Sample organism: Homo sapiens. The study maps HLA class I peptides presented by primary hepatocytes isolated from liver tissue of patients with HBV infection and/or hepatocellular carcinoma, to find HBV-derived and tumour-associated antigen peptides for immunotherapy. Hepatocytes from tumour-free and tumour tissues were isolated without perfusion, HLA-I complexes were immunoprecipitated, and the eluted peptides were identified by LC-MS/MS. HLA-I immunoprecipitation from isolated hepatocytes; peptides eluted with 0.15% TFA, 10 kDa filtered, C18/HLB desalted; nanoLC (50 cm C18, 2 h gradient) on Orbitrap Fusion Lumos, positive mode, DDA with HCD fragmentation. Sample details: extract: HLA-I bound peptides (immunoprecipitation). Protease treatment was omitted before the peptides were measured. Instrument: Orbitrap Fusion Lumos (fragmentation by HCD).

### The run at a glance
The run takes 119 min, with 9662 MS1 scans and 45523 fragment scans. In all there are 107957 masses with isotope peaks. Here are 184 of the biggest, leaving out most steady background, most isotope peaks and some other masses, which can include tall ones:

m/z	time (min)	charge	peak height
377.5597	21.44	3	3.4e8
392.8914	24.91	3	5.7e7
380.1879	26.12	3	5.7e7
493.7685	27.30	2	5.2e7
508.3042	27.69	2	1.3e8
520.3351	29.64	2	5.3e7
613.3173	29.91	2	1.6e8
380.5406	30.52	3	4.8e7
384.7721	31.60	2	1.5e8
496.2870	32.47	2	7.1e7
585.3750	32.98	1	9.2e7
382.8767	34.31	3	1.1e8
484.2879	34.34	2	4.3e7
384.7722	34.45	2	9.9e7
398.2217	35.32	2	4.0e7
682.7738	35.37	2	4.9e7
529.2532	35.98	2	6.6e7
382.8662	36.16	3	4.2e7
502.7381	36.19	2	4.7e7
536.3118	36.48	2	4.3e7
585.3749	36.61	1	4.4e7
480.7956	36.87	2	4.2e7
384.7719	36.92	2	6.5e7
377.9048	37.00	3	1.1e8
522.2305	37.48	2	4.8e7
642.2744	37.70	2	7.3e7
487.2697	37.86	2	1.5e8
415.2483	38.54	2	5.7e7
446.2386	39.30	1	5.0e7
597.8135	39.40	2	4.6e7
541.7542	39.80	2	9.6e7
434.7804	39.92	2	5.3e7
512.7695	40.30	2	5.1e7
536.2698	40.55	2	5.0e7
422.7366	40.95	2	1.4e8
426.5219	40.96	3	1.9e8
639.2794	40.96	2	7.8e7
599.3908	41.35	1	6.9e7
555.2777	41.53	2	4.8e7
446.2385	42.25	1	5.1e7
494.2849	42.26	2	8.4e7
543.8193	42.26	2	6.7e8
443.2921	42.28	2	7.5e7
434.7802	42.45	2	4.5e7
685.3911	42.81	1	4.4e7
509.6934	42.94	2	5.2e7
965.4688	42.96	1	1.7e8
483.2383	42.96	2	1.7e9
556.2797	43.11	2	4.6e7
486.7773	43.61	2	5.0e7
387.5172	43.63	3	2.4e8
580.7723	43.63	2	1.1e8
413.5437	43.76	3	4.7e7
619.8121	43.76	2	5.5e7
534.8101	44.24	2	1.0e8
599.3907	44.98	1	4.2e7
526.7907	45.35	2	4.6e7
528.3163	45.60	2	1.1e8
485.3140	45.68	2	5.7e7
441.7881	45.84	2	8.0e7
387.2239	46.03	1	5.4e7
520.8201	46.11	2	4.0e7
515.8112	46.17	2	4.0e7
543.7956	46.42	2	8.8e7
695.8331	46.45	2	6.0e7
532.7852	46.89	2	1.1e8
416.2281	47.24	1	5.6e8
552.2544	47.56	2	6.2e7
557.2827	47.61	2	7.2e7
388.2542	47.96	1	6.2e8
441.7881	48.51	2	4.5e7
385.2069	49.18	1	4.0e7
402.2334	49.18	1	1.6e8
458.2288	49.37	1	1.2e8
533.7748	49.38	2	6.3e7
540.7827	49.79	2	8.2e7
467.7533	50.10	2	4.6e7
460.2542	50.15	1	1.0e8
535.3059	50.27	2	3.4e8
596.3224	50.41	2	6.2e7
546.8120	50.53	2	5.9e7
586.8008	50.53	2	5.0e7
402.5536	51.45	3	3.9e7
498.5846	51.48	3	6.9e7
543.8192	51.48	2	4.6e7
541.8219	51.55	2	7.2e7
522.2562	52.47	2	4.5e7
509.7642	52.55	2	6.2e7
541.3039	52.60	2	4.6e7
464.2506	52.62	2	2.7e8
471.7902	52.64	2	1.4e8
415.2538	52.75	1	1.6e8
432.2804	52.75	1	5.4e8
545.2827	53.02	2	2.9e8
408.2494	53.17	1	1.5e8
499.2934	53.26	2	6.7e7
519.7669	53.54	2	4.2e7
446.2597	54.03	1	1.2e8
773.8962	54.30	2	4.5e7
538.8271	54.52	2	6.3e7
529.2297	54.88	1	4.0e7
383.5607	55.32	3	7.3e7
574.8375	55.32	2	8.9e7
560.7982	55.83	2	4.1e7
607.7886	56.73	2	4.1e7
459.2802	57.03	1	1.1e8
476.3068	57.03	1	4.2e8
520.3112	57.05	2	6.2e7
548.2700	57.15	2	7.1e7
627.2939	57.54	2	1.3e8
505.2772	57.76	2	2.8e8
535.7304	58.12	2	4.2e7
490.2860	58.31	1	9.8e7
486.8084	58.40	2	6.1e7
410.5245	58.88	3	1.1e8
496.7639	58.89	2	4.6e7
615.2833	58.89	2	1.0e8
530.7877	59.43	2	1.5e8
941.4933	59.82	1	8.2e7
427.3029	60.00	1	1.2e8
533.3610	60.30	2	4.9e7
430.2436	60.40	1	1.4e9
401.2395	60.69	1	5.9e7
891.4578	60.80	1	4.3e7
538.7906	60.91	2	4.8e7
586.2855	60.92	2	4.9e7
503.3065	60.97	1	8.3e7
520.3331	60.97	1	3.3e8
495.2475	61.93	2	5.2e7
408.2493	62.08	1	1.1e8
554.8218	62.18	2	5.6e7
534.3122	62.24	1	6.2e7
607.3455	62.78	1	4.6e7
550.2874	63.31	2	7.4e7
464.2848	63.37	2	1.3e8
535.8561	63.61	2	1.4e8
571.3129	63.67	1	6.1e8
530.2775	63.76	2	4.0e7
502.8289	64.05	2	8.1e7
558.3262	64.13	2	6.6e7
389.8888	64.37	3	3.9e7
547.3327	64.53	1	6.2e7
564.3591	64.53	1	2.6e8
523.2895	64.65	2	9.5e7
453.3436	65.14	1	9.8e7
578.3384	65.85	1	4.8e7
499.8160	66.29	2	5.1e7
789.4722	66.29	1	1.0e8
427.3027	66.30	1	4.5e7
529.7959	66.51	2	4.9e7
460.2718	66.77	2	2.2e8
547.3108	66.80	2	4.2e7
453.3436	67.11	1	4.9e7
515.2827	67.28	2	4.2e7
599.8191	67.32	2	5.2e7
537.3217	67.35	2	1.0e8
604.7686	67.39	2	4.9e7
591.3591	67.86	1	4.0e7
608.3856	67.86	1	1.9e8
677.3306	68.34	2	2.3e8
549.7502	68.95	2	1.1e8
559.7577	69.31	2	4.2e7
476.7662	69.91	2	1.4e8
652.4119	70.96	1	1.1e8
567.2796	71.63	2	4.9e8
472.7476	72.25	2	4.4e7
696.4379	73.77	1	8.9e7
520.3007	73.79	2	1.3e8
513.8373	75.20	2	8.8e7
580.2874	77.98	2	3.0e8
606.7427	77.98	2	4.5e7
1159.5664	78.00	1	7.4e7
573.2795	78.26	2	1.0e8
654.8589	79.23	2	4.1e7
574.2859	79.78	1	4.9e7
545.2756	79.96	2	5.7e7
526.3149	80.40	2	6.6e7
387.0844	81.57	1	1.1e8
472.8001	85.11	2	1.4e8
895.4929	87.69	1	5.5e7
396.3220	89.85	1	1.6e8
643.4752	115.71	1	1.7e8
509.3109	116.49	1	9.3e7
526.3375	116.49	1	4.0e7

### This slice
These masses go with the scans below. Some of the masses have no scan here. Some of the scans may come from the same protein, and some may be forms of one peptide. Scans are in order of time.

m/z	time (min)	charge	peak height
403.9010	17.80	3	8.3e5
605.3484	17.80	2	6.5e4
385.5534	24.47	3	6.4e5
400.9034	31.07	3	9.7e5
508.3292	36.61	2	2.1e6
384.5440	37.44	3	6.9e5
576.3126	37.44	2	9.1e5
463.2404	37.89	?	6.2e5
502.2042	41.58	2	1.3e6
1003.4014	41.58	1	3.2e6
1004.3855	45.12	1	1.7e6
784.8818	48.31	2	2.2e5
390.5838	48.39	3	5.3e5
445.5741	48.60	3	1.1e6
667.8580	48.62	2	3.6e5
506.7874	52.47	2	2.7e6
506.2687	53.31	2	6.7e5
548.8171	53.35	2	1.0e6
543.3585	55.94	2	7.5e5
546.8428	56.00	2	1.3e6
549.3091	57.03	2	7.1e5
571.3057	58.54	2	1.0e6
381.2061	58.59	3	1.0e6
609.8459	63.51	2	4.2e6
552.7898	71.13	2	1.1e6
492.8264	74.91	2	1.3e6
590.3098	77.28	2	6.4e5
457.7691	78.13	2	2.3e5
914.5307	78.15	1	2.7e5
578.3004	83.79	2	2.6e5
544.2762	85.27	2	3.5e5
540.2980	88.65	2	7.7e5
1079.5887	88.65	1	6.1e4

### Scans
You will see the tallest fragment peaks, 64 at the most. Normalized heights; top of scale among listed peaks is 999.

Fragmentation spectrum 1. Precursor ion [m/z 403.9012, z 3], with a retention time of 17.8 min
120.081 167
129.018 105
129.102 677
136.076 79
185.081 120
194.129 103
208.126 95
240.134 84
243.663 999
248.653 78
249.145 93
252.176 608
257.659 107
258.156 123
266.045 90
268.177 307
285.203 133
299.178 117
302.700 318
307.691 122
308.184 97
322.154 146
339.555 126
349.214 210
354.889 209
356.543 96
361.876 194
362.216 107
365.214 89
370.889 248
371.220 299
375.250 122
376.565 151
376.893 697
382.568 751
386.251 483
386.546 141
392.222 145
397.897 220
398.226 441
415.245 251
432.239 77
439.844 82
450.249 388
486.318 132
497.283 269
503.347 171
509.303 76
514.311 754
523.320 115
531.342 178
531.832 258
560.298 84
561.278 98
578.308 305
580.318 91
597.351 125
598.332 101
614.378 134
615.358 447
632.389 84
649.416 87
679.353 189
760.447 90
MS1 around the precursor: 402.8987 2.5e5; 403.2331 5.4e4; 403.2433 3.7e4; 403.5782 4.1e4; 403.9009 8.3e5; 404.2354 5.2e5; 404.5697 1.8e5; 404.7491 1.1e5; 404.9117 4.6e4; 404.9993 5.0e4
Candidates:
#1 KRFVTQKRM[Oxidation] (99%)
Source protein: E3 ubiquitin-protein ligase RNF213 (RNF213, Q63HN8)
Assigned peaks: 514.311 (b4-NH3+) | 382.568 (parent-CH4SO+++) | 386.251 (y3-CH4SO+) | 615.358 (b5-NH3+) | 398.226 (parent-NH3+++) | 450.249 (y3+) | 268.177 (b2-NH3+) | 578.308 (y4+) | 415.245 (b3-NH3+) | 397.897 (parent-H2O+++) | 679.353 (y5+) | 531.342 (b4+) | 503.347 (a4+) | 120.081 (imm. F) | 322.154 (y2+) | 614.378 (b5-H2O+) | 285.203 (b2+) | 258.156 (y2-CH4SO+) | 307.691 (b5-H2O++) | 257.659 (b4-NH3++) | 561.278 (y4-NH3+) | 308.184 (b5-NH3++) | 208.126 (b3-NH3++) | 760.447 (b6+) | 632.389 (b5+) | 560.298 (y4-H2O+) | 432.239 (y3-H2O+)

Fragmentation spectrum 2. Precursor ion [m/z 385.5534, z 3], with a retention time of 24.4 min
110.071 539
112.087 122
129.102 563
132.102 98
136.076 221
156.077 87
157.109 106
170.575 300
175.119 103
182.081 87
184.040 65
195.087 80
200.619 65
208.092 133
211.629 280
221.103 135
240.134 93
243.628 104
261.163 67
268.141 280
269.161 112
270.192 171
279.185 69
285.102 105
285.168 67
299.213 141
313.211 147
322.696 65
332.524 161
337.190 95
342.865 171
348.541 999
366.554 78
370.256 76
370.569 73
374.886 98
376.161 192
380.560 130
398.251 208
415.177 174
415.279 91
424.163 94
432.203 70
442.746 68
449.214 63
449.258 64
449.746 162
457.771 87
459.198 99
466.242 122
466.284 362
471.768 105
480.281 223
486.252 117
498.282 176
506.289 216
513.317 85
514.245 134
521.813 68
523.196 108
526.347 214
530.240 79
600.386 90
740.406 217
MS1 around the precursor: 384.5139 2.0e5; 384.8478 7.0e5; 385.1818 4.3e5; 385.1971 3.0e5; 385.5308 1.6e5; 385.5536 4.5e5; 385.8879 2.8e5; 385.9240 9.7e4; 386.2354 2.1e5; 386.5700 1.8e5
Candidates:
#1 RLQKVM[Oxidation]NHI (99%)
Source protein: E3 ubiquitin-protein ligase RNF213 (RNF213, Q63HN8)
Assigned peaks: 110.071 (imm. H) | 526.347 (b4+) | 398.251 (b3+) | 270.192 (b2+) | 313.211 (b5++) | 112.087 (imm. R-NH3) | 466.242 (y4-CH4SO+) | 269.161 (y2+) | 132.102 (y1+) | 530.240 (y4+) | 370.256 (a3+)

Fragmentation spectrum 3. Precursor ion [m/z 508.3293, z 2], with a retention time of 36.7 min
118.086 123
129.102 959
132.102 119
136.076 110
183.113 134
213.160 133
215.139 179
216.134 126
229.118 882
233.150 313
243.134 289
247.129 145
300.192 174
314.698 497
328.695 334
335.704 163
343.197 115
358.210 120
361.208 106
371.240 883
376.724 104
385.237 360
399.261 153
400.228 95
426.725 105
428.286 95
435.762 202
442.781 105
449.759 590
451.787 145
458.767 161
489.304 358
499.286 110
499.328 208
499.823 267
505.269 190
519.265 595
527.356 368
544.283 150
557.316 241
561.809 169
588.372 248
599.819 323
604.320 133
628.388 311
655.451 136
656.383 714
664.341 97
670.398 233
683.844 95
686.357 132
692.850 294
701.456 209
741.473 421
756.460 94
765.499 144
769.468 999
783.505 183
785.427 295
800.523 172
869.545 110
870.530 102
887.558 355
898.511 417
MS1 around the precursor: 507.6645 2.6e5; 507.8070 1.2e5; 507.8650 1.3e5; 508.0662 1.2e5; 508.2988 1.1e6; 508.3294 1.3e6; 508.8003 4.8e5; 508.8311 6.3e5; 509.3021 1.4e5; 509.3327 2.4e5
Candidates:
#1 KSVLVKQTI (99%)
Source protein: Poly(U)-binding-splicing factor PUF60 (PUF60, Q9UHX1)
Assigned peaks: 527.356 (b5+) | 489.304 (y4+) | 887.558 (y8+) | 233.150 (y2+) | 588.372 (y5+) | 701.456 (y6+) | 499.328 (parent-H2O++) | 783.505 (b7+) | 215.139 (y2-H2O+) | 300.192 (int. SVL) | 800.523 (y7+) | 399.261 (int. SVLV) | 765.499 (b7-H2O+) | 655.451 (b6+) | 216.134 (b2+) | 358.210 (int. KQT) | 132.102 (y1+) | 343.197 (y3-H2O+) | 869.545 (y8-H2O+) | 361.208 (y3+) | 442.781 (b8++) | 870.530 (y8-NH3+) | 428.286 (b4+)
Looks chimeric with: KRSGQVLEV, charge 2, m/z 508.30; its peaks: 118.086 (y1+) | 247.129 (y2+) | 557.316 (b5+) | 656.383 (b6+) | 769.468 (b7+) | 898.511 (b8+)

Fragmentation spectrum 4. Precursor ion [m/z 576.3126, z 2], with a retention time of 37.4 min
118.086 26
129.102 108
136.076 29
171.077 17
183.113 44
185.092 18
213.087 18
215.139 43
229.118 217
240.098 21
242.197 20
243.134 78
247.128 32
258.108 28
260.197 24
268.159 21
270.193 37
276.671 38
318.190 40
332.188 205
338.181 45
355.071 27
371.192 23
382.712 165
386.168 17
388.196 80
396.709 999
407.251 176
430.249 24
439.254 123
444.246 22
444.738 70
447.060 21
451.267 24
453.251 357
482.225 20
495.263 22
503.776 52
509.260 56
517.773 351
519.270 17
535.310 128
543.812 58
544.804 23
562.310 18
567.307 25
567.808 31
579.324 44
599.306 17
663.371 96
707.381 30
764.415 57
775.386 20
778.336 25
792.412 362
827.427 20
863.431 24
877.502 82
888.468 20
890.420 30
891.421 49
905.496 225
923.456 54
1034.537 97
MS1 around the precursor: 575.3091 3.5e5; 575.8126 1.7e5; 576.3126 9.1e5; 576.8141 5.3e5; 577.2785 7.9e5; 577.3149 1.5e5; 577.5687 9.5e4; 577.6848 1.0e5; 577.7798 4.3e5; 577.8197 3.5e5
Candidates:
#1 RIHQQELEV (99%)
Source protein: Utrophin (UTRN, P46939)
Assigned peaks: 396.709 (b6++) | 792.412 (b6+) | 453.251 (b7++) | 517.773 (b8++) | 905.496 (b7+) | 229.118 (y2-H2O+) | 332.188 (b5++) | 407.251 (b3+) | 535.310 (b4+) | 1034.537 (b8+) | 663.371 (b5+) | 877.502 (a7+) | 388.196 (b6-NH3++) | 243.134 (int. EL) | 444.738 (b7-NH3++) | 764.415 (a6+) | 509.260 (b8-NH3++) | 215.139 (int. EL-CO) | 270.193 (b2+) | 247.128 (y2+) | 567.808 (parent-H2O++ isotope) | 258.108 (int. QE) | 118.086 (y1+) | 567.307 (parent-H2O++) | 371.192 (int. QEL) | 444.246 (b7-H2O++) | 240.098 (int. QE-H2O) | 268.159 (b4++) | 775.386 (b6-NH3+) | 888.468 (b7-NH3+) | 242.197 (a2+) | 386.168 (int. QQE) | 599.306 (y5-H2O+)

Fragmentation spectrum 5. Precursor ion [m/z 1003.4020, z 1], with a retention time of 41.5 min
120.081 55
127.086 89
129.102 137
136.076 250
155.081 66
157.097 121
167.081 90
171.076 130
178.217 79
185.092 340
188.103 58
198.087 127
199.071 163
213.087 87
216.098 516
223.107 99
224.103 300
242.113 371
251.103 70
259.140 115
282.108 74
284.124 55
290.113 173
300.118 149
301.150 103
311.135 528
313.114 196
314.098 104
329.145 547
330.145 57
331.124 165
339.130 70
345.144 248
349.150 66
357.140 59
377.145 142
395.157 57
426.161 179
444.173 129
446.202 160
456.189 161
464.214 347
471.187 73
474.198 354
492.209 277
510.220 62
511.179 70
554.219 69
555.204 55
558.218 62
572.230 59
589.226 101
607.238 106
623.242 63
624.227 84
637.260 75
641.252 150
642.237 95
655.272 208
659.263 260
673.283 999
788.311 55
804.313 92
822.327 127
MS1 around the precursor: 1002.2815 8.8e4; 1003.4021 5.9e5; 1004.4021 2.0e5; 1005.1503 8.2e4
Candidates:
#1 NTDPSGSYY (99%)
Source protein: Exocyst complex component 3-like protein (EXOC3L1, Q86VI1)
Assigned peaks: 673.283 (y6+) | 329.145 (int. PSGS) | 216.098 (b2+) | 242.113 (int. PSG) | 224.103 (int. PSG-H2O) | 492.209 (int. PSGSY) | 659.263 (b7+) | 136.076 (imm. Y) | 345.144 (y2+) | 655.272 (y6-H2O+) | 331.124 (b3+) | 641.252 (b7-H2O+) | 300.118 (int. DPS) | 822.327 (b8+) | 642.237 (b7-NH3+) | 804.313 (b8-H2O+) | 282.108 (int. DPS-H2O) | 471.187 (y4-H2O+) | 554.219 (b6-H2O+) | 558.218 (y5-H2O+) | 572.230 (b6+) | 357.140 (int. DPSG) | 188.103 (a2+) | 395.157 (int. SGSY) | 555.204 (b6-NH3+) | 788.311 (y7+)

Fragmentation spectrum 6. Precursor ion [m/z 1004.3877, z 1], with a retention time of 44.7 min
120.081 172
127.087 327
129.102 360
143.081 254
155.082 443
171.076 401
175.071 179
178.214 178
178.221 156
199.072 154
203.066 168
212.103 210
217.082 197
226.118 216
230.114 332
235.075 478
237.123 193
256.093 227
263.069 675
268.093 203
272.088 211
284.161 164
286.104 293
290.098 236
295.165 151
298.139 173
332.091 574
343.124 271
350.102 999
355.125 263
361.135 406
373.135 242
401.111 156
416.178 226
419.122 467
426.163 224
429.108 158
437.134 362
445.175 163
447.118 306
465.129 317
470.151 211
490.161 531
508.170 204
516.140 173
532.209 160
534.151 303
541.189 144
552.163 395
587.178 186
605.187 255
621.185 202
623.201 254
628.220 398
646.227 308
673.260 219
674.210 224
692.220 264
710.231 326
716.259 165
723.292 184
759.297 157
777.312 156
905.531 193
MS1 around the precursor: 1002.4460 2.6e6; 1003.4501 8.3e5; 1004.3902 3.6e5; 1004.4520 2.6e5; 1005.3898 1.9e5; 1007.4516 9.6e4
Candidates:
#1 ASDSM[Oxidation]DSLY (99%)
Source protein: SAM domain-containing protein SAMSN-1 (SAMSN1, Q9NSI8)
Assigned peaks: 490.161 (b5-H2O+) | 361.135 (b4+) | 710.231 (b7+) | 646.227 (b7-CH4SO+) | 343.124 (b4-H2O+) | 692.220 (b7-H2O+) | 605.187 (b6-H2O+) | 623.201 (b6+) | 508.170 (b5+) | 295.165 (y2+)

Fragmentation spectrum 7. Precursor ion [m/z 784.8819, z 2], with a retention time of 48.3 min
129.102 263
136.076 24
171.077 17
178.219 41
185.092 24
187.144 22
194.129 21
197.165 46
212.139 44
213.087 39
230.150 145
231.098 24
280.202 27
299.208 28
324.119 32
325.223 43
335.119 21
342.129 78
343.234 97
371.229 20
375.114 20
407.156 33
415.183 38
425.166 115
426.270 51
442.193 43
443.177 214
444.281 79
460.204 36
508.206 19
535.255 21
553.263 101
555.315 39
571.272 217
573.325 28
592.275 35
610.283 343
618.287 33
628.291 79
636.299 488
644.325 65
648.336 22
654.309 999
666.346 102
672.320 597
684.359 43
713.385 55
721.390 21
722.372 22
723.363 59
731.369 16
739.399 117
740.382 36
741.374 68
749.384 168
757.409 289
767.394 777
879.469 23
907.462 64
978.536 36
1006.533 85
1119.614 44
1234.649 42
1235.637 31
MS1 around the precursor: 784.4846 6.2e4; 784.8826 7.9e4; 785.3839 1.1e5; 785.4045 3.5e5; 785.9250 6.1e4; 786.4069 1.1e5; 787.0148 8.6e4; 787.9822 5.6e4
Candidates:
#1 YASGRTTGIVLDSGDG (90%)
Source protein: Actin, alpha cardiac muscle 1 (ACTC1, P68032) (or a close relative)
Assigned peaks: 636.299 (b6+) | 1006.533 (b10+) | 907.462 (b9+) | 1119.614 (b11+) | 1234.649 (b12+) | 978.536 (a10+) | 618.287 (b6-H2O+) | 136.076 (imm. Y) | 879.469 (a9+) | 535.255 (b5+) | 335.119 (y4+)

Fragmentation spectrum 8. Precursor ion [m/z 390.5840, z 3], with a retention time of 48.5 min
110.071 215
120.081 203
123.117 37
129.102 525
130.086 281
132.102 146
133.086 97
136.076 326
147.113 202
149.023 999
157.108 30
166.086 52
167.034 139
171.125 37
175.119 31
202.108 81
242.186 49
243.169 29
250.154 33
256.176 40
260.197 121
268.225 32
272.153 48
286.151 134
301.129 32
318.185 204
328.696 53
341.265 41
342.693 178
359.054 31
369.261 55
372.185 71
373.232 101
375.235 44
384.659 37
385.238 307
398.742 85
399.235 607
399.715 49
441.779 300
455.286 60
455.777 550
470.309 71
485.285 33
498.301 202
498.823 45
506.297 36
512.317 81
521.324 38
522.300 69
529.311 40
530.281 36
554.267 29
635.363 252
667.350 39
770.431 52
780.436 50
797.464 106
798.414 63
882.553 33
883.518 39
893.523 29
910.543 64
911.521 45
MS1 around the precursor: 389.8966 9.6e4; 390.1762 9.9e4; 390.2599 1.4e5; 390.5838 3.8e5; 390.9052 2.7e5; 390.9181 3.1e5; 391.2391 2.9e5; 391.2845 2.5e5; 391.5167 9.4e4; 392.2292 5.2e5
Candidates:
#1 RREELLLLK (99%)
Source protein: E3 ubiquitin-protein ligase RNF213 (RNF213, Q63HN8)
Assigned peaks: 399.235 (b6++) | 455.777 (b7++) | 129.102 (y1-H2O+) | 130.086 (y1-NH3+) | 147.113 (y1+) | 342.693 (b5++) | 286.151 (b4++) | 260.197 (y2+) | 797.464 (b6+) | 512.317 (b8++) | 910.543 (b7+) | 780.436 (b6-NH3+) | 242.186 (y2-H2O+) | 667.350 (b5-NH3+) | 882.553 (a7+) | 157.108 (b2++) | 554.267 (b4-NH3+) | 893.523 (b7-NH3+) | 243.169 (y2-NH3+)

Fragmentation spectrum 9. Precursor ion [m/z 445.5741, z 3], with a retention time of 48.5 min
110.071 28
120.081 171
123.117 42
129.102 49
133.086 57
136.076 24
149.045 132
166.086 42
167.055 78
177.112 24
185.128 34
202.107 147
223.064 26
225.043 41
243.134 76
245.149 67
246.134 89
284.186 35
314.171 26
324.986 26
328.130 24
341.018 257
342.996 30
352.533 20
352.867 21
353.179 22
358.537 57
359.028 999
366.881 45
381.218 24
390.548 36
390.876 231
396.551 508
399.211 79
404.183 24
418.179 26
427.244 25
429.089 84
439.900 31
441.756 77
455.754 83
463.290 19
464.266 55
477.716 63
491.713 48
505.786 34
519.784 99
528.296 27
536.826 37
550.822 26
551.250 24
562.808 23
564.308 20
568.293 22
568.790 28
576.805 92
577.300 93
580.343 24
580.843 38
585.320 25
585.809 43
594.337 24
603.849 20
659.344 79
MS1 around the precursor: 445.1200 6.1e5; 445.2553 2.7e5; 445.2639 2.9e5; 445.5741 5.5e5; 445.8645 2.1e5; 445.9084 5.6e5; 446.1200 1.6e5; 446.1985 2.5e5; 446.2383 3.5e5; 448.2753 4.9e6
Candidates:
#1 [Gln->pyro-Glu]-QRFRSRLQNF (90%)
Source protein: E3 ubiquitin-protein ligase RNF213 (RNF213, Q63HN8)
Assigned peaks: 120.081 (imm. F) | 519.784 (b8-NH3++) | 576.805 (b9-NH3++) | 455.754 (b7-NH3++) | 399.211 (b6-NH3++) | 464.266 (b7++) | 166.086 (y1+) | 439.900 (parent-NH3+++) | 528.296 (b8++) | 585.320 (b9++)

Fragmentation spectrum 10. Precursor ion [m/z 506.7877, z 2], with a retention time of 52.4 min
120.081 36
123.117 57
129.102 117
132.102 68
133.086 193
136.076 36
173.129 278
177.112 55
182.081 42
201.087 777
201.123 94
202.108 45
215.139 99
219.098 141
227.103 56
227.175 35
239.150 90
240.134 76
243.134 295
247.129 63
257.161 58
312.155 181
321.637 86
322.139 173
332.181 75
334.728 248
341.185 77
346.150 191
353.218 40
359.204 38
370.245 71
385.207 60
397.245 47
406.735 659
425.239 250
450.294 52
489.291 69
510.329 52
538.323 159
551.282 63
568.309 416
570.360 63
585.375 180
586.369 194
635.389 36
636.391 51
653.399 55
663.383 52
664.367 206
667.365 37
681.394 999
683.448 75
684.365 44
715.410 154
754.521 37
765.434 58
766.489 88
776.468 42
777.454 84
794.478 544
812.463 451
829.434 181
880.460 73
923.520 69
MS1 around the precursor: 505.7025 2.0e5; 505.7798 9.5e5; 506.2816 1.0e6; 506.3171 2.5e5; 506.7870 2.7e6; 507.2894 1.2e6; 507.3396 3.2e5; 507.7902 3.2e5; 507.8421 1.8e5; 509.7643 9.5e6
Candidates:
#1 KQPDVILEA (95%)
Source protein: Utrophin (UTRN, P46939)
Assigned peaks: 681.394 (b6+) | 201.087 (y2-H2O+) | 794.478 (b7+) | 568.309 (b5+) | 425.239 (int. PDVI) | 664.367 (b6-NH3+) | 312.155 (int. PDV) | 538.323 (int. PDVIL) | 219.098 (y2+) | 239.150 (b2-H2O+) | 777.454 (b7-NH3+) | 240.134 (b2-NH3+) | 332.181 (y3+) | 923.520 (b8+) | 551.282 (b5-NH3+) | 257.161 (b2+) | 653.399 (a6+) | 663.383 (b6-H2O+) | 776.468 (b7-H2O+) | 667.365 (int. PDVILE)

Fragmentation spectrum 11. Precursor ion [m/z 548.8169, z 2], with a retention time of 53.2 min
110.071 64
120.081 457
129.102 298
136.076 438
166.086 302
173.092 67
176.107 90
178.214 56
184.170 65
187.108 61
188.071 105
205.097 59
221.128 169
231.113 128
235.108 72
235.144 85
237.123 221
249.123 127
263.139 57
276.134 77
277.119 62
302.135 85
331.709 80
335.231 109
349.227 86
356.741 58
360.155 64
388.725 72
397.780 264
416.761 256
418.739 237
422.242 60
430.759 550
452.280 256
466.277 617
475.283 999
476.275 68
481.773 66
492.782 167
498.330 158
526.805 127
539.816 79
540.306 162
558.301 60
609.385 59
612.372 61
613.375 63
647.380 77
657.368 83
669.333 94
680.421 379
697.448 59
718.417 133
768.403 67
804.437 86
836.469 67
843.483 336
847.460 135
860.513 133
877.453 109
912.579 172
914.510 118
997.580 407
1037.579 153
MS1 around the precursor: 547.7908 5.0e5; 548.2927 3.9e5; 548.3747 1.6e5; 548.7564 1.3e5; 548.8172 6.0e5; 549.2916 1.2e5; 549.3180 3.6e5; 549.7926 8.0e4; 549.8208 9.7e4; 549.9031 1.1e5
Candidates:
#1 RRVLTAYAF (90%)
Source protein: TBC1 domain family member 9 (TBC1D9, Q6ZT07) (or a close relative)
Assigned peaks: 466.277 (b8++) | 430.759 (b7++) | 120.081 (imm. F) | 136.076 (imm. Y) | 680.421 (b6-NH3+) | 843.483 (b7-NH3+) | 166.086 (y1+) | 237.123 (y2+) | 540.306 (parent-NH3++) | 860.513 (b7+) | 349.227 (b6++) | 539.816 (parent-H2O++) | 422.242 (b7-NH3++) | 609.385 (b5-NH3+) | 697.448 (b6+)

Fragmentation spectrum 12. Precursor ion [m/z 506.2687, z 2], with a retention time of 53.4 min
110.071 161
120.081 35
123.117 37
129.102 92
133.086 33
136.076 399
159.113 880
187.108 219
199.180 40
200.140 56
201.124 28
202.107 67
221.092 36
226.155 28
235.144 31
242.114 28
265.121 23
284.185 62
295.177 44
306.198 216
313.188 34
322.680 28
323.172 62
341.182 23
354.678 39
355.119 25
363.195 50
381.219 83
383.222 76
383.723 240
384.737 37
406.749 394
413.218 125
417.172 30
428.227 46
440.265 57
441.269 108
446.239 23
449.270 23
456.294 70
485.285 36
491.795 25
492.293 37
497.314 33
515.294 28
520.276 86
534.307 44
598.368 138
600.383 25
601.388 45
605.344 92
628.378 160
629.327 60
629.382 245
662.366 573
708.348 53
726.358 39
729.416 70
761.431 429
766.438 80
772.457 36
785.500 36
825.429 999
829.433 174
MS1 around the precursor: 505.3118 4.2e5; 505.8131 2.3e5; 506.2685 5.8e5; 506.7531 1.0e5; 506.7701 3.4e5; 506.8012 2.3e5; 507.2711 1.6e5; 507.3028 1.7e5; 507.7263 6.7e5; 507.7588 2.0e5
Candidates:
#1 SVYGARLM[Oxidation]V (99%)
Source protein: Dehydrogenase/reductase SDR family member 1 (DHRS1, Q96LJ7)
Assigned peaks: 825.429 (y7+) | 159.113 (a2+) | 662.366 (y6+) | 761.431 (y7-CH4SO+) | 136.076 (imm. Y) | 187.108 (b2+) | 598.368 (y6-CH4SO+) | 413.218 (y7++) | 605.344 (y5+) | 381.219 (y7-CH4SO++) | 323.172 (y6-NH3++) | 534.307 (y4+) | 221.092 (int. YG) | 201.124 (y2-CH4SO+) | 265.121 (y2+)

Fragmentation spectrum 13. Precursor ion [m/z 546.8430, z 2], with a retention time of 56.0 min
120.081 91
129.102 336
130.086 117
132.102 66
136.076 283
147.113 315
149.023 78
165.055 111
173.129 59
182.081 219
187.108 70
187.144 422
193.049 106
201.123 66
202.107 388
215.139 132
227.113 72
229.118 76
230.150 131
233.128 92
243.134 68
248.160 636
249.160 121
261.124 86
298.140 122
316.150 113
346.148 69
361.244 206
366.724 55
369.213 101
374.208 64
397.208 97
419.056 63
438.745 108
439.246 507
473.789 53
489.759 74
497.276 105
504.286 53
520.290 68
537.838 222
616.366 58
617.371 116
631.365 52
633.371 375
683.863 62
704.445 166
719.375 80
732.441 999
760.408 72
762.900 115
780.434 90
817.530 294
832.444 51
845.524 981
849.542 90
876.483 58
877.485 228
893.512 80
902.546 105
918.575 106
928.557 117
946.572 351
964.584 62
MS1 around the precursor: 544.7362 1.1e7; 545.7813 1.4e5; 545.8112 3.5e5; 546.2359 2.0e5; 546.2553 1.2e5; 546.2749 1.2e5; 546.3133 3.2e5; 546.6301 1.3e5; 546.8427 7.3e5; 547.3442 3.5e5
Candidates:
#1 SRYLLVLTK (99%)
Source protein: E3 ubiquitin-protein ligase RNF213 (RNF213, Q63HN8)
Assigned peaks: 732.441 (b6+) | 845.524 (b7+) | 248.160 (y2+) | 187.144 (int. LT-CO) | 633.371 (b5+) | 946.572 (b8+) | 129.102 (y1-H2O+) | 147.113 (y1+) | 817.530 (a7+) | 136.076 (imm. Y) | 537.838 (parent-H2O++) | 361.244 (y3+) | 704.445 (a6+) | 215.139 (int. LT) | 230.150 (y2-H2O+) | 130.086 (y1-NH3+) | 928.557 (b8-H2O+) | 918.575 (a8+) | 849.542 (y7+) | 227.113 (b2-NH3+) | 520.290 (b4+) | 366.724 (b6++) | 473.789 (b8++)

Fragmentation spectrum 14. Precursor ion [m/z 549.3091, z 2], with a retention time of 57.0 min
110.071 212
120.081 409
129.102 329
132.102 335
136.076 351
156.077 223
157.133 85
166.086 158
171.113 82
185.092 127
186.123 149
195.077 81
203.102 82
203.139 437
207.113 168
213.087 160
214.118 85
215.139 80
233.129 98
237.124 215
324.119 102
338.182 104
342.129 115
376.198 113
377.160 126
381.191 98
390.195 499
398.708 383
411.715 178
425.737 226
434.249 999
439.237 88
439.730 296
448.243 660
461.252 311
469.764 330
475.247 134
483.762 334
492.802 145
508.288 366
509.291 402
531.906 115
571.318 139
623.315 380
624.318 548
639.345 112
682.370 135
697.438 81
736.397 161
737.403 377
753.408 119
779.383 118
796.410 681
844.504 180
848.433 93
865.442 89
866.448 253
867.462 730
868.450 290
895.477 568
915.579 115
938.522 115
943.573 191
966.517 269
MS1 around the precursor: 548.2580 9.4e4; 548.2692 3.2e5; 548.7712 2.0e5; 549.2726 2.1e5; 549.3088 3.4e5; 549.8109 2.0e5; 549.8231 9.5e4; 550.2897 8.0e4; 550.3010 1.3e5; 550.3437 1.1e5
Candidates:
#1 KRYSFNVAL (99%)
Source protein: Ubiquitin carboxyl-terminal hydrolase 37 (USP37, Q86T82)
Assigned peaks: 796.410 (b6+) | 448.243 (b7++) | 895.477 (b7+) | 390.195 (b6-NH3++) | 203.139 (y2+) | 120.081 (imm. F) | 398.708 (b6++) | 136.076 (imm. Y) | 132.102 (y1+) | 483.762 (b8++) | 439.730 (b7-NH3++) | 966.517 (b8+) | 682.370 (b5+) | 475.247 (b8-NH3++) | 779.383 (b6-NH3+) | 938.522 (a8+) | 439.237 (b7-H2O++)
Looks chimeric with: ETELDGLRY, charge 2, m/z 548.27; its peaks: 338.182 (y2+) | 508.288 (y4+) | 623.315 (y5+) | 736.397 (y6+) | 865.442 (y7+)

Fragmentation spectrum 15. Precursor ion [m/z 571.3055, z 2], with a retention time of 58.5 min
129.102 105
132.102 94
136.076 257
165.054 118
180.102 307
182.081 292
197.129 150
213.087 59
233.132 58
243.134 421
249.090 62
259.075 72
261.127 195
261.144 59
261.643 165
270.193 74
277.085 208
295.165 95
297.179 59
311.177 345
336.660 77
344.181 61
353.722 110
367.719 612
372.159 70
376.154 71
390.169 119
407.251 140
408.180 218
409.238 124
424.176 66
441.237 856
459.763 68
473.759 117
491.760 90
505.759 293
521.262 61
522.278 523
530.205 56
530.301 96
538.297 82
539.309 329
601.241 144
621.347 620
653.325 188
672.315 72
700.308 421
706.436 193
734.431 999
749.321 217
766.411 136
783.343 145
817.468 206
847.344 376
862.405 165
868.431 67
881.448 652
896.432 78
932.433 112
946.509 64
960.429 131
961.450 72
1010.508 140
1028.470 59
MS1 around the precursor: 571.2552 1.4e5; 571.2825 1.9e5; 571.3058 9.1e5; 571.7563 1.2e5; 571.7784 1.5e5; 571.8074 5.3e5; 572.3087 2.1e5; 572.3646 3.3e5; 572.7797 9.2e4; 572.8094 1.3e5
Candidates:
#1 RLHDVLM[Oxidation]EL (99%)
Source protein: Utrophin (UTRN, P46939)
Assigned peaks: 734.431 (b6+) | 441.237 (b7++) | 621.347 (b5+) | 367.719 (b6++) | 522.278 (b4+) | 243.134 (y2-H2O+) | 311.177 (b5++) | 539.309 (parent-CH4SO++) | 505.759 (b8++) | 408.180 (y3+) | 277.085 (int. M[Oxidation]E) | 817.468 (b7-CH4SO+) | 261.127 (int. LM[Oxidation]) | 706.436 (a6+) | 261.643 (b4++) | 407.251 (b3+) | 1010.508 (b8+) | 390.169 (y3-H2O+) | 132.102 (y1+) | 270.193 (b2+) | 259.075 (int. M[Oxidation]E-H2O) | 946.509 (b8-CH4SO+) | 249.090 (int. M[Oxidation]E-CO) | 521.262 (y4+) | 344.181 (y3-CH4SO+) | 261.144 (y2+) | 233.132 (int. LM[Oxidation]-CO)

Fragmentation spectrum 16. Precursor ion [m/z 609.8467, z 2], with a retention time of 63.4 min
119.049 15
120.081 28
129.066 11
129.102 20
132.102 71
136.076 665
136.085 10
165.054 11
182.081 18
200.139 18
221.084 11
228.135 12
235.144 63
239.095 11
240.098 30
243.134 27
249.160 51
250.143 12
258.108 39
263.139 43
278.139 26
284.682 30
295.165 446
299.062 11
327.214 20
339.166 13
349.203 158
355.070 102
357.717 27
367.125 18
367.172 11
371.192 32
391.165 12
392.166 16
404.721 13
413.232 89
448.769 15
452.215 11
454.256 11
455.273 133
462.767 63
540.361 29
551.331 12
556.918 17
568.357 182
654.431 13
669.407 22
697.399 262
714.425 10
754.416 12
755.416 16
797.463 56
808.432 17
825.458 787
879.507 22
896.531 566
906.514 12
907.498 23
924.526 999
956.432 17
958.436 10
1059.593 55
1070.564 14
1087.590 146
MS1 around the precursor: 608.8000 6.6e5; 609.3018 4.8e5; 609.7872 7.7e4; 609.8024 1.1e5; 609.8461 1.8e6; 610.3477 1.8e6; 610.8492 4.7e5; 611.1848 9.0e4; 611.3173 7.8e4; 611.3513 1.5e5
Candidates:
#1 RVAQLEQVYI (99%)
Source protein: Small nuclear ribonucleoprotein Sm D3 (SNRPD3, P62318)
Assigned peaks: 924.526 (b8+) | 825.458 (b7+) | 136.076 (imm. Y) | 896.531 (a8+) | 295.165 (y2+) | 697.399 (b6+) | 568.357 (b5+) | 349.203 (b6++) | 1087.590 (b9+) | 455.273 (b4+) | 413.232 (b7++) | 132.102 (y1+) | 462.767 (b8++) | 235.144 (int. VY-CO) | 797.463 (a7+) | 1059.593 (a9+) | 263.139 (int. VY) | 258.108 (int. EQ) | 371.192 (int. QLE) | 284.682 (b5++) | 240.098 (int. EQ-H2O) | 540.361 (a5+) | 243.134 (int. LE) | 907.498 (b8-NH3+) | 669.407 (a6+) | 327.214 (b3+) | 200.139 (int. QV-CO) | 808.432 (b7-NH3+) | 1070.564 (b9-NH3+) | 404.721 (b7-NH3++) | 906.514 (b8-H2O+) | 228.135 (int. QV) | 551.331 (b5-NH3+) | 454.256 (b8-NH3++)

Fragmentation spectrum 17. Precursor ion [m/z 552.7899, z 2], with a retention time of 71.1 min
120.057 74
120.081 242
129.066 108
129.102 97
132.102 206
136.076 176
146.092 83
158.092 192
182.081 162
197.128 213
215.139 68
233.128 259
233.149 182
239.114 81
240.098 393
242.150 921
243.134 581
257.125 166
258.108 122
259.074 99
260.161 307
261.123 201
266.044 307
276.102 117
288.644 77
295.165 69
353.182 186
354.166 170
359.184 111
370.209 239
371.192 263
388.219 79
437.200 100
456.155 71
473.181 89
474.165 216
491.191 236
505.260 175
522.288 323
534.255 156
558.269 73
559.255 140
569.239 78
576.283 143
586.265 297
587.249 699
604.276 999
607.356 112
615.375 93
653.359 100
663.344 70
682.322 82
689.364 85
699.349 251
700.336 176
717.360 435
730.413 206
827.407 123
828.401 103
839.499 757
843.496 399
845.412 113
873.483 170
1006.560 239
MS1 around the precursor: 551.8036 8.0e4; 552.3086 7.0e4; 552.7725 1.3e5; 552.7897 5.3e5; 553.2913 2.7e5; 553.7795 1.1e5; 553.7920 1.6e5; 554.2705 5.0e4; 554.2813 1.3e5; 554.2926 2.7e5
Candidates:
#1 QM[Oxidation]TNILQQI (99%)
Source protein: RING finger protein 214 (RNF214, Q8ND24)
Assigned peaks: 604.276 (b5+) | 242.150 (y2-H2O+) | 587.249 (b5-NH3+) | 243.134 (y2-NH3+) | 717.360 (b6+) | 260.161 (y2+) | 586.265 (b5-H2O+) | 371.192 (y3-NH3+) | 699.349 (b6-H2O+) | 370.209 (y3-H2O+) | 491.191 (b4+) | 474.165 (b4-NH3+) | 132.102 (y1+) | 700.336 (b6-NH3+) | 576.283 (a5+) | 827.407 (b7-H2O+) | 276.102 (b2+) | 845.412 (b7+) | 653.359 (b6-CH4SO+) | 259.074 (b2-NH3+) | 473.181 (b4-H2O+) | 689.364 (a6+) | 388.219 (y3+)

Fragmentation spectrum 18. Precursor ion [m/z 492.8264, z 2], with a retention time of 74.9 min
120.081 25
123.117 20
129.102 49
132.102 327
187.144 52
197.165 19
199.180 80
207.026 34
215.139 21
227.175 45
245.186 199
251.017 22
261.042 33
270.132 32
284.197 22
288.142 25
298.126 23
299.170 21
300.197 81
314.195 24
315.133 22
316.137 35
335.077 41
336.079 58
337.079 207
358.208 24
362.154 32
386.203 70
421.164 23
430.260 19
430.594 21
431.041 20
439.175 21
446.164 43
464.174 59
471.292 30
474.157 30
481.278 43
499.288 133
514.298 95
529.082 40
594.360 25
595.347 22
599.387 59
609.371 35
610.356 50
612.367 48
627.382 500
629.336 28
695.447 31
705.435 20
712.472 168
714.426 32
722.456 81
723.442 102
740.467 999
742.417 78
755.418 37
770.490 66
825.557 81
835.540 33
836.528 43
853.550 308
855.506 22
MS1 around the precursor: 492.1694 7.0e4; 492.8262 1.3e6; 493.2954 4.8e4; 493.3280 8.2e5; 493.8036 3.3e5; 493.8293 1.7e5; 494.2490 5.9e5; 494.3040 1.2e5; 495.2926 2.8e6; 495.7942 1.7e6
Candidates:
#1 KLSQGILII (70%)
#2 KEQKLLIL (25%)
Source protein: Probable splicing factor YJU2B (YJU2B, P13994), if the peptide is right
Assigned peaks for the leading candidate: 740.467 (b7+) | 627.382 (b6+) | 132.102 (y1+) | 853.550 (b8+) | 245.186 (y2+) | 712.472 (a7+) | 723.442 (b7-NH3+) | 514.298 (b5+) | 722.456 (b7-H2O+) | 825.557 (a8+) | 386.203 (int. LSQG) | 599.387 (a6+) | 610.356 (b6-NH3+) | 227.175 (y2-H2O+) | 836.528 (b8-NH3+) | 609.371 (b6-H2O+) | 835.540 (b8-H2O+) | 314.195 (b6++) | 284.197 (int. GIL) | 299.170 (int. QGI)

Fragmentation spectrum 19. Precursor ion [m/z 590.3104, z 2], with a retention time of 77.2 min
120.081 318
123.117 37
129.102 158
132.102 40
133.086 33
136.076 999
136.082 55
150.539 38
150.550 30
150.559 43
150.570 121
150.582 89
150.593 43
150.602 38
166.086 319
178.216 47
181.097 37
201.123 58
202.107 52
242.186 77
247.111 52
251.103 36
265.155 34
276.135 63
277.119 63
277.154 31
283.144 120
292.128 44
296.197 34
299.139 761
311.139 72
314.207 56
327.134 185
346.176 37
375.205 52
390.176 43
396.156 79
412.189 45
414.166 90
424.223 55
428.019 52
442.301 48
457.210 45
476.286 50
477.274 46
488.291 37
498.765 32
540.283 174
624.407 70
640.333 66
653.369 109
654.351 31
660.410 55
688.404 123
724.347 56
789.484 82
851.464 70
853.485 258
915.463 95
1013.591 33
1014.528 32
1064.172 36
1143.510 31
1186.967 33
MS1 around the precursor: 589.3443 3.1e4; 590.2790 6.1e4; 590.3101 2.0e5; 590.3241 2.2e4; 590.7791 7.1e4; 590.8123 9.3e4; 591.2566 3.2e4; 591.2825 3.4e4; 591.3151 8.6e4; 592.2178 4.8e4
Candidates:
#1 YYSLIKM[Oxidation]VF (99%)
Source protein: E3 ubiquitin-protein ligase RNF213 (RNF213, Q63HN8)
Assigned peaks: 136.076 (imm. Y) | 299.139 (a2+) | 166.086 (y1+) | 120.081 (imm. F) | 853.485 (y7+) | 327.134 (b2+) | 540.283 (y4+) | 653.369 (y5+) | 915.463 (b7+) | 414.166 (b3+) | 789.484 (y7-CH4SO+) | 396.156 (b3-H2O+) | 242.186 (int. IK) | 851.464 (b7-CH4SO+) | 640.333 (b5+) | 276.135 (int. KM[Oxidation]) | 201.123 (int. SL) | 314.207 (int. SLI) | 375.205 (int. KM[Oxidation]V) | 247.111 (int. M[Oxidation]V) | 476.286 (y4-CH4SO+) | 442.301 (int. SLIK) | 477.274 (int. YSLI) | 412.189 (y3+) | 488.291 (int. IKM[Oxidation]V) | 251.103 (int. YS) | 265.155 (y2+) | 296.197 (int. SLI-H2O) | 498.765 (b8-H2O++) | 1014.528 (b8+)

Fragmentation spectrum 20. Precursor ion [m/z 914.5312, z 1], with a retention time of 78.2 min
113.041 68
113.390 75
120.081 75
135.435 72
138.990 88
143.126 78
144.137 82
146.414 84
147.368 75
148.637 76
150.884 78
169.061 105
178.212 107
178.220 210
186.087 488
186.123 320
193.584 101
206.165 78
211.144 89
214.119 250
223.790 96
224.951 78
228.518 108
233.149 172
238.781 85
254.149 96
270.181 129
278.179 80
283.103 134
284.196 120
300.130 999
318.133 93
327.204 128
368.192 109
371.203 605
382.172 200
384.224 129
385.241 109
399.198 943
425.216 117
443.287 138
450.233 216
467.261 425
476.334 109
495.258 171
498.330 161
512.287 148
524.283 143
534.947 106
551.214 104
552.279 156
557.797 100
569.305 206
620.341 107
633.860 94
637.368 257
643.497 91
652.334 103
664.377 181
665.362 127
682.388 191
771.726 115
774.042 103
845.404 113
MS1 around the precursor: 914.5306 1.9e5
Candidates:
#1 NVQGLGITI (95%)
Source protein: Multiple PDZ domain protein (MPDZ, O75970)
Assigned peaks: 399.198 (b4+) | 371.203 (a4+) | 186.123 (a2+) | 214.119 (b2+) | 569.305 (b6+) | 382.172 (b4-NH3+) | 682.388 (b7+) | 664.377 (b7-H2O+) | 233.149 (y2+) | 495.258 (b5-NH3+) | 498.330 (y5-H2O+) | 552.279 (b6-NH3+) | 512.287 (b5+) | 665.362 (b7-NH3+) | 284.196 (int. LGI) | 385.241 (y4-H2O+)

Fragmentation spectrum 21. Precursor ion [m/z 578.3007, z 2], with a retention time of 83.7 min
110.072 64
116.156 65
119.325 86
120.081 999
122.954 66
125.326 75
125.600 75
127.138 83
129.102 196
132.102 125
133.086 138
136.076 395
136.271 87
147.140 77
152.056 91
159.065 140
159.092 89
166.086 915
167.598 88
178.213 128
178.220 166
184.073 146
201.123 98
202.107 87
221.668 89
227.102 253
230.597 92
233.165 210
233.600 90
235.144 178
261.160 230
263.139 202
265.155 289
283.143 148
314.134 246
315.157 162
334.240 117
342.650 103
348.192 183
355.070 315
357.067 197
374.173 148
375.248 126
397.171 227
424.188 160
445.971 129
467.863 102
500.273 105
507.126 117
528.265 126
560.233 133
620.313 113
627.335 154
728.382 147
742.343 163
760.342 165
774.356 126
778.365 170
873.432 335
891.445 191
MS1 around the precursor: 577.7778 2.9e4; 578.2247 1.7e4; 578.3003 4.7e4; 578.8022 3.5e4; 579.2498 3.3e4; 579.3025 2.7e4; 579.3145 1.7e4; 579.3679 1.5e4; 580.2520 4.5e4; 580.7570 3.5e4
Candidates: none found

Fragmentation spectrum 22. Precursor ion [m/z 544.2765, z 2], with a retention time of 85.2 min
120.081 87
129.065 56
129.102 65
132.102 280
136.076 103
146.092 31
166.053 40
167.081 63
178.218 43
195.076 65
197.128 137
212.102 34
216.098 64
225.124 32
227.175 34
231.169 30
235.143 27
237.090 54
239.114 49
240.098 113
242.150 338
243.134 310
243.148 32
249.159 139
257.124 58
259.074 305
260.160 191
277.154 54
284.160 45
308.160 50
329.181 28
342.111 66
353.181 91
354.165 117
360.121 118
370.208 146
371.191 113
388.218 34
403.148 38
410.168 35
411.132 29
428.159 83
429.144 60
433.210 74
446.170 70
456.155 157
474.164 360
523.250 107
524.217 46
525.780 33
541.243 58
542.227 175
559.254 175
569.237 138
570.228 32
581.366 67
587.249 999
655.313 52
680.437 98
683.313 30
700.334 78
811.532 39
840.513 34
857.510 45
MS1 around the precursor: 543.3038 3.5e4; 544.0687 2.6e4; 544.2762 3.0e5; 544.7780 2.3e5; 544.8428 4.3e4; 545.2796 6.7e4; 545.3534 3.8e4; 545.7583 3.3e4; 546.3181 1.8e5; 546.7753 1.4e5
Compared with scan 17, the neutral mass is about 17.03 Da lighter. Shared peaks include scan 17's y1+, y2+ and y3+. Moved by the same mass: scan 17's b2+ to 259.074, b4+ to 474.164, b5+ to 587.249, b6+ to 700.334.
Candidates:
#1 [Gln->pyro-Glu]-QM[Oxidation]TNILQQI (99%)
Source protein: RING finger protein 214 (RNF214, Q8ND24)
Assigned peaks: 587.249 (b5+) | 474.164 (b4+) | 242.150 (y2-H2O+) | 243.134 (y2-NH3+) | 259.074 (b2+) | 132.102 (y1+) | 260.160 (y2+) | 559.254 (a5+) | 456.155 (b4-H2O+) | 370.208 (y3-H2O+) | 569.237 (b5-H2O+) | 360.121 (b3+) | 371.191 (y3-NH3+) | 523.250 (b5-CH4SO+) | 700.334 (b6+) | 446.170 (a4+) | 342.111 (b3-H2O+) | 195.076 (b2-CH4SO+) | 216.098 (int. TN) | 257.124 (int. QQ) | 410.168 (b4-CH4SO+) | 388.218 (y3+) | 227.175 (int. IL) | 570.228 (b5-NH3+) | 329.181 (int. TNI)

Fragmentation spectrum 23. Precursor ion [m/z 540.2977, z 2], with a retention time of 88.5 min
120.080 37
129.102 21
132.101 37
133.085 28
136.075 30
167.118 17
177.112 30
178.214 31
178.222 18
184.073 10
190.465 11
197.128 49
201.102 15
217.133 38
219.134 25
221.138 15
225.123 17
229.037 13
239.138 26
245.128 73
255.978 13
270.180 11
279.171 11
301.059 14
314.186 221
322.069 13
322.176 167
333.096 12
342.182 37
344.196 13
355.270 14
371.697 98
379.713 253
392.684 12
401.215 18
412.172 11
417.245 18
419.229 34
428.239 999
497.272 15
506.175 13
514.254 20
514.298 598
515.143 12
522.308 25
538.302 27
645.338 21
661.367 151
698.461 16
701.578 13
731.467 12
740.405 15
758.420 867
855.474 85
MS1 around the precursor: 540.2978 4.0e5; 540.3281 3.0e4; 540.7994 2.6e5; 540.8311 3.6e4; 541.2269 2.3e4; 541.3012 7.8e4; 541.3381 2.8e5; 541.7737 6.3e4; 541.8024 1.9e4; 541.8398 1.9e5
Candidates:
#1 [Gln->pyro-Glu]-QLPPFPREL (99%)
Source protein: Ran-binding protein 3 (RANBP3, Q9H6Z4)
Assigned peaks: 428.239 (y7++) | 758.420 (y6+) | 514.298 (y4+) | 379.713 (y6++) | 322.176 (b3+) | 661.367 (y5+) | 855.474 (y7+) | 245.128 (int. PF) | 197.128 (a2+) | 217.133 (int. PF-CO) | 120.080 (imm. F) | 342.182 (int. PPF) | 132.101 (y1+) | 419.229 (b4+) | 645.338 (b6-H2O+) | 417.245 (y3+) | 401.215 (b4-H2O+) | 225.123 (b2+) | 497.272 (y4-NH3+) | 740.405 (y6-H2O+)

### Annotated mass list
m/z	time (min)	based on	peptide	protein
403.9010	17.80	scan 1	KRFVTQKRM[Oxidation]	RNF213
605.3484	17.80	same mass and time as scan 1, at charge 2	KRFVTQKRM[Oxidation]	RNF213
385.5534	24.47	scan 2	RLQKVM[Oxidation]NHI	RNF213
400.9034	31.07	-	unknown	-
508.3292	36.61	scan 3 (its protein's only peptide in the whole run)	KSVLVKQTI	PUF60 (rests on one peptide)
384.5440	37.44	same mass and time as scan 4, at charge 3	RIHQQELEV	UTRN
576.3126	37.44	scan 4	RIHQQELEV	UTRN
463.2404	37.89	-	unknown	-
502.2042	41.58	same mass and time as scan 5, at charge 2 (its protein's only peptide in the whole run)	NTDPSGSYY	EXOC3L1 (rests on one peptide)
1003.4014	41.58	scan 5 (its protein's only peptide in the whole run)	NTDPSGSYY	EXOC3L1 (rests on one peptide)
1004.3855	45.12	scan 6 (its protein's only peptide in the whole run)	ASDSM[Oxidation]DSLY	SAMSN1 (rests on one peptide)
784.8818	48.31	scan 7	YASGRTTGIVLDSGDG	ACTC1 (or a close relative)
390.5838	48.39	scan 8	RREELLLLK	RNF213
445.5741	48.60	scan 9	[Gln->pyro-Glu]-QRFRSRLQNF	RNF213
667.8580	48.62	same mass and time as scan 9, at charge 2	[Gln->pyro-Glu]-QRFRSRLQNF	RNF213
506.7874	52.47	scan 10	KQPDVILEA	UTRN
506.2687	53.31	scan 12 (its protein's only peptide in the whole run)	SVYGARLM[Oxidation]V	DHRS1 (rests on one peptide)
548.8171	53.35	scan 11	RRVLTAYAF	TBC1D9 (or a close relative)
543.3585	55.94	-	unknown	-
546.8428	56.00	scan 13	SRYLLVLTK	RNF213
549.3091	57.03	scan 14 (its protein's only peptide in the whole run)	KRYSFNVAL	USP37 (rests on one peptide)
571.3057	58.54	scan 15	RLHDVLM[Oxidation]EL	UTRN
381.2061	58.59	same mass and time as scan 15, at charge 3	RLHDVLM[Oxidation]EL	UTRN
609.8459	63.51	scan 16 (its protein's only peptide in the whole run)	RVAQLEQVYI	SNRPD3 (rests on one peptide)
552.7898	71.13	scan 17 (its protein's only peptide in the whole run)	QM[Oxidation]TNILQQI	RNF214 (rests on one peptide)
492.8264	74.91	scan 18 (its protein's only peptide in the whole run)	KLSQGILII (uncertain)	YJU2B, if the peptide is right (rests on one peptide)
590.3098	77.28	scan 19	YYSLIKM[Oxidation]VF	RNF213
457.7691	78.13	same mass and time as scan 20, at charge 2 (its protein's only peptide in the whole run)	NVQGLGITI	MPDZ (rests on one peptide)
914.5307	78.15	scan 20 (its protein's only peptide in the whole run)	NVQGLGITI	MPDZ (rests on one peptide)
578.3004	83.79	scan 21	unknown	-
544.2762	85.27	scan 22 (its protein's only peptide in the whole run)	[Gln->pyro-Glu]-QM[Oxidation]TNILQQI	RNF214 (rests on one peptide)
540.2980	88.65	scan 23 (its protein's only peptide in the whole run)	[Gln->pyro-Glu]-QLPPFPREL	RANBP3 (rests on one peptide)
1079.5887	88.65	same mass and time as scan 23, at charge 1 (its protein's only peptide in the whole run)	[Gln->pyro-Glu]-QLPPFPREL	RANBP3 (rests on one peptide)

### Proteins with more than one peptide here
- Scans 1, 2, 8, 9, 13 and 19: 6 peptides of E3 ubiquitin-protein ligase RNF213 (RNF213, Q63HN8). These scans cover residues 506-514, 1143-1151, 1688-1696, 2956-2964, 3039-3047 and 3819-3828 of its 5207 residues.
- Scans 4, 10 and 15: 3 peptides of Utrophin (UTRN, P46939). These scans cover residues 414-422, 1930-1938 and 2015-2023 of its 3433 residues.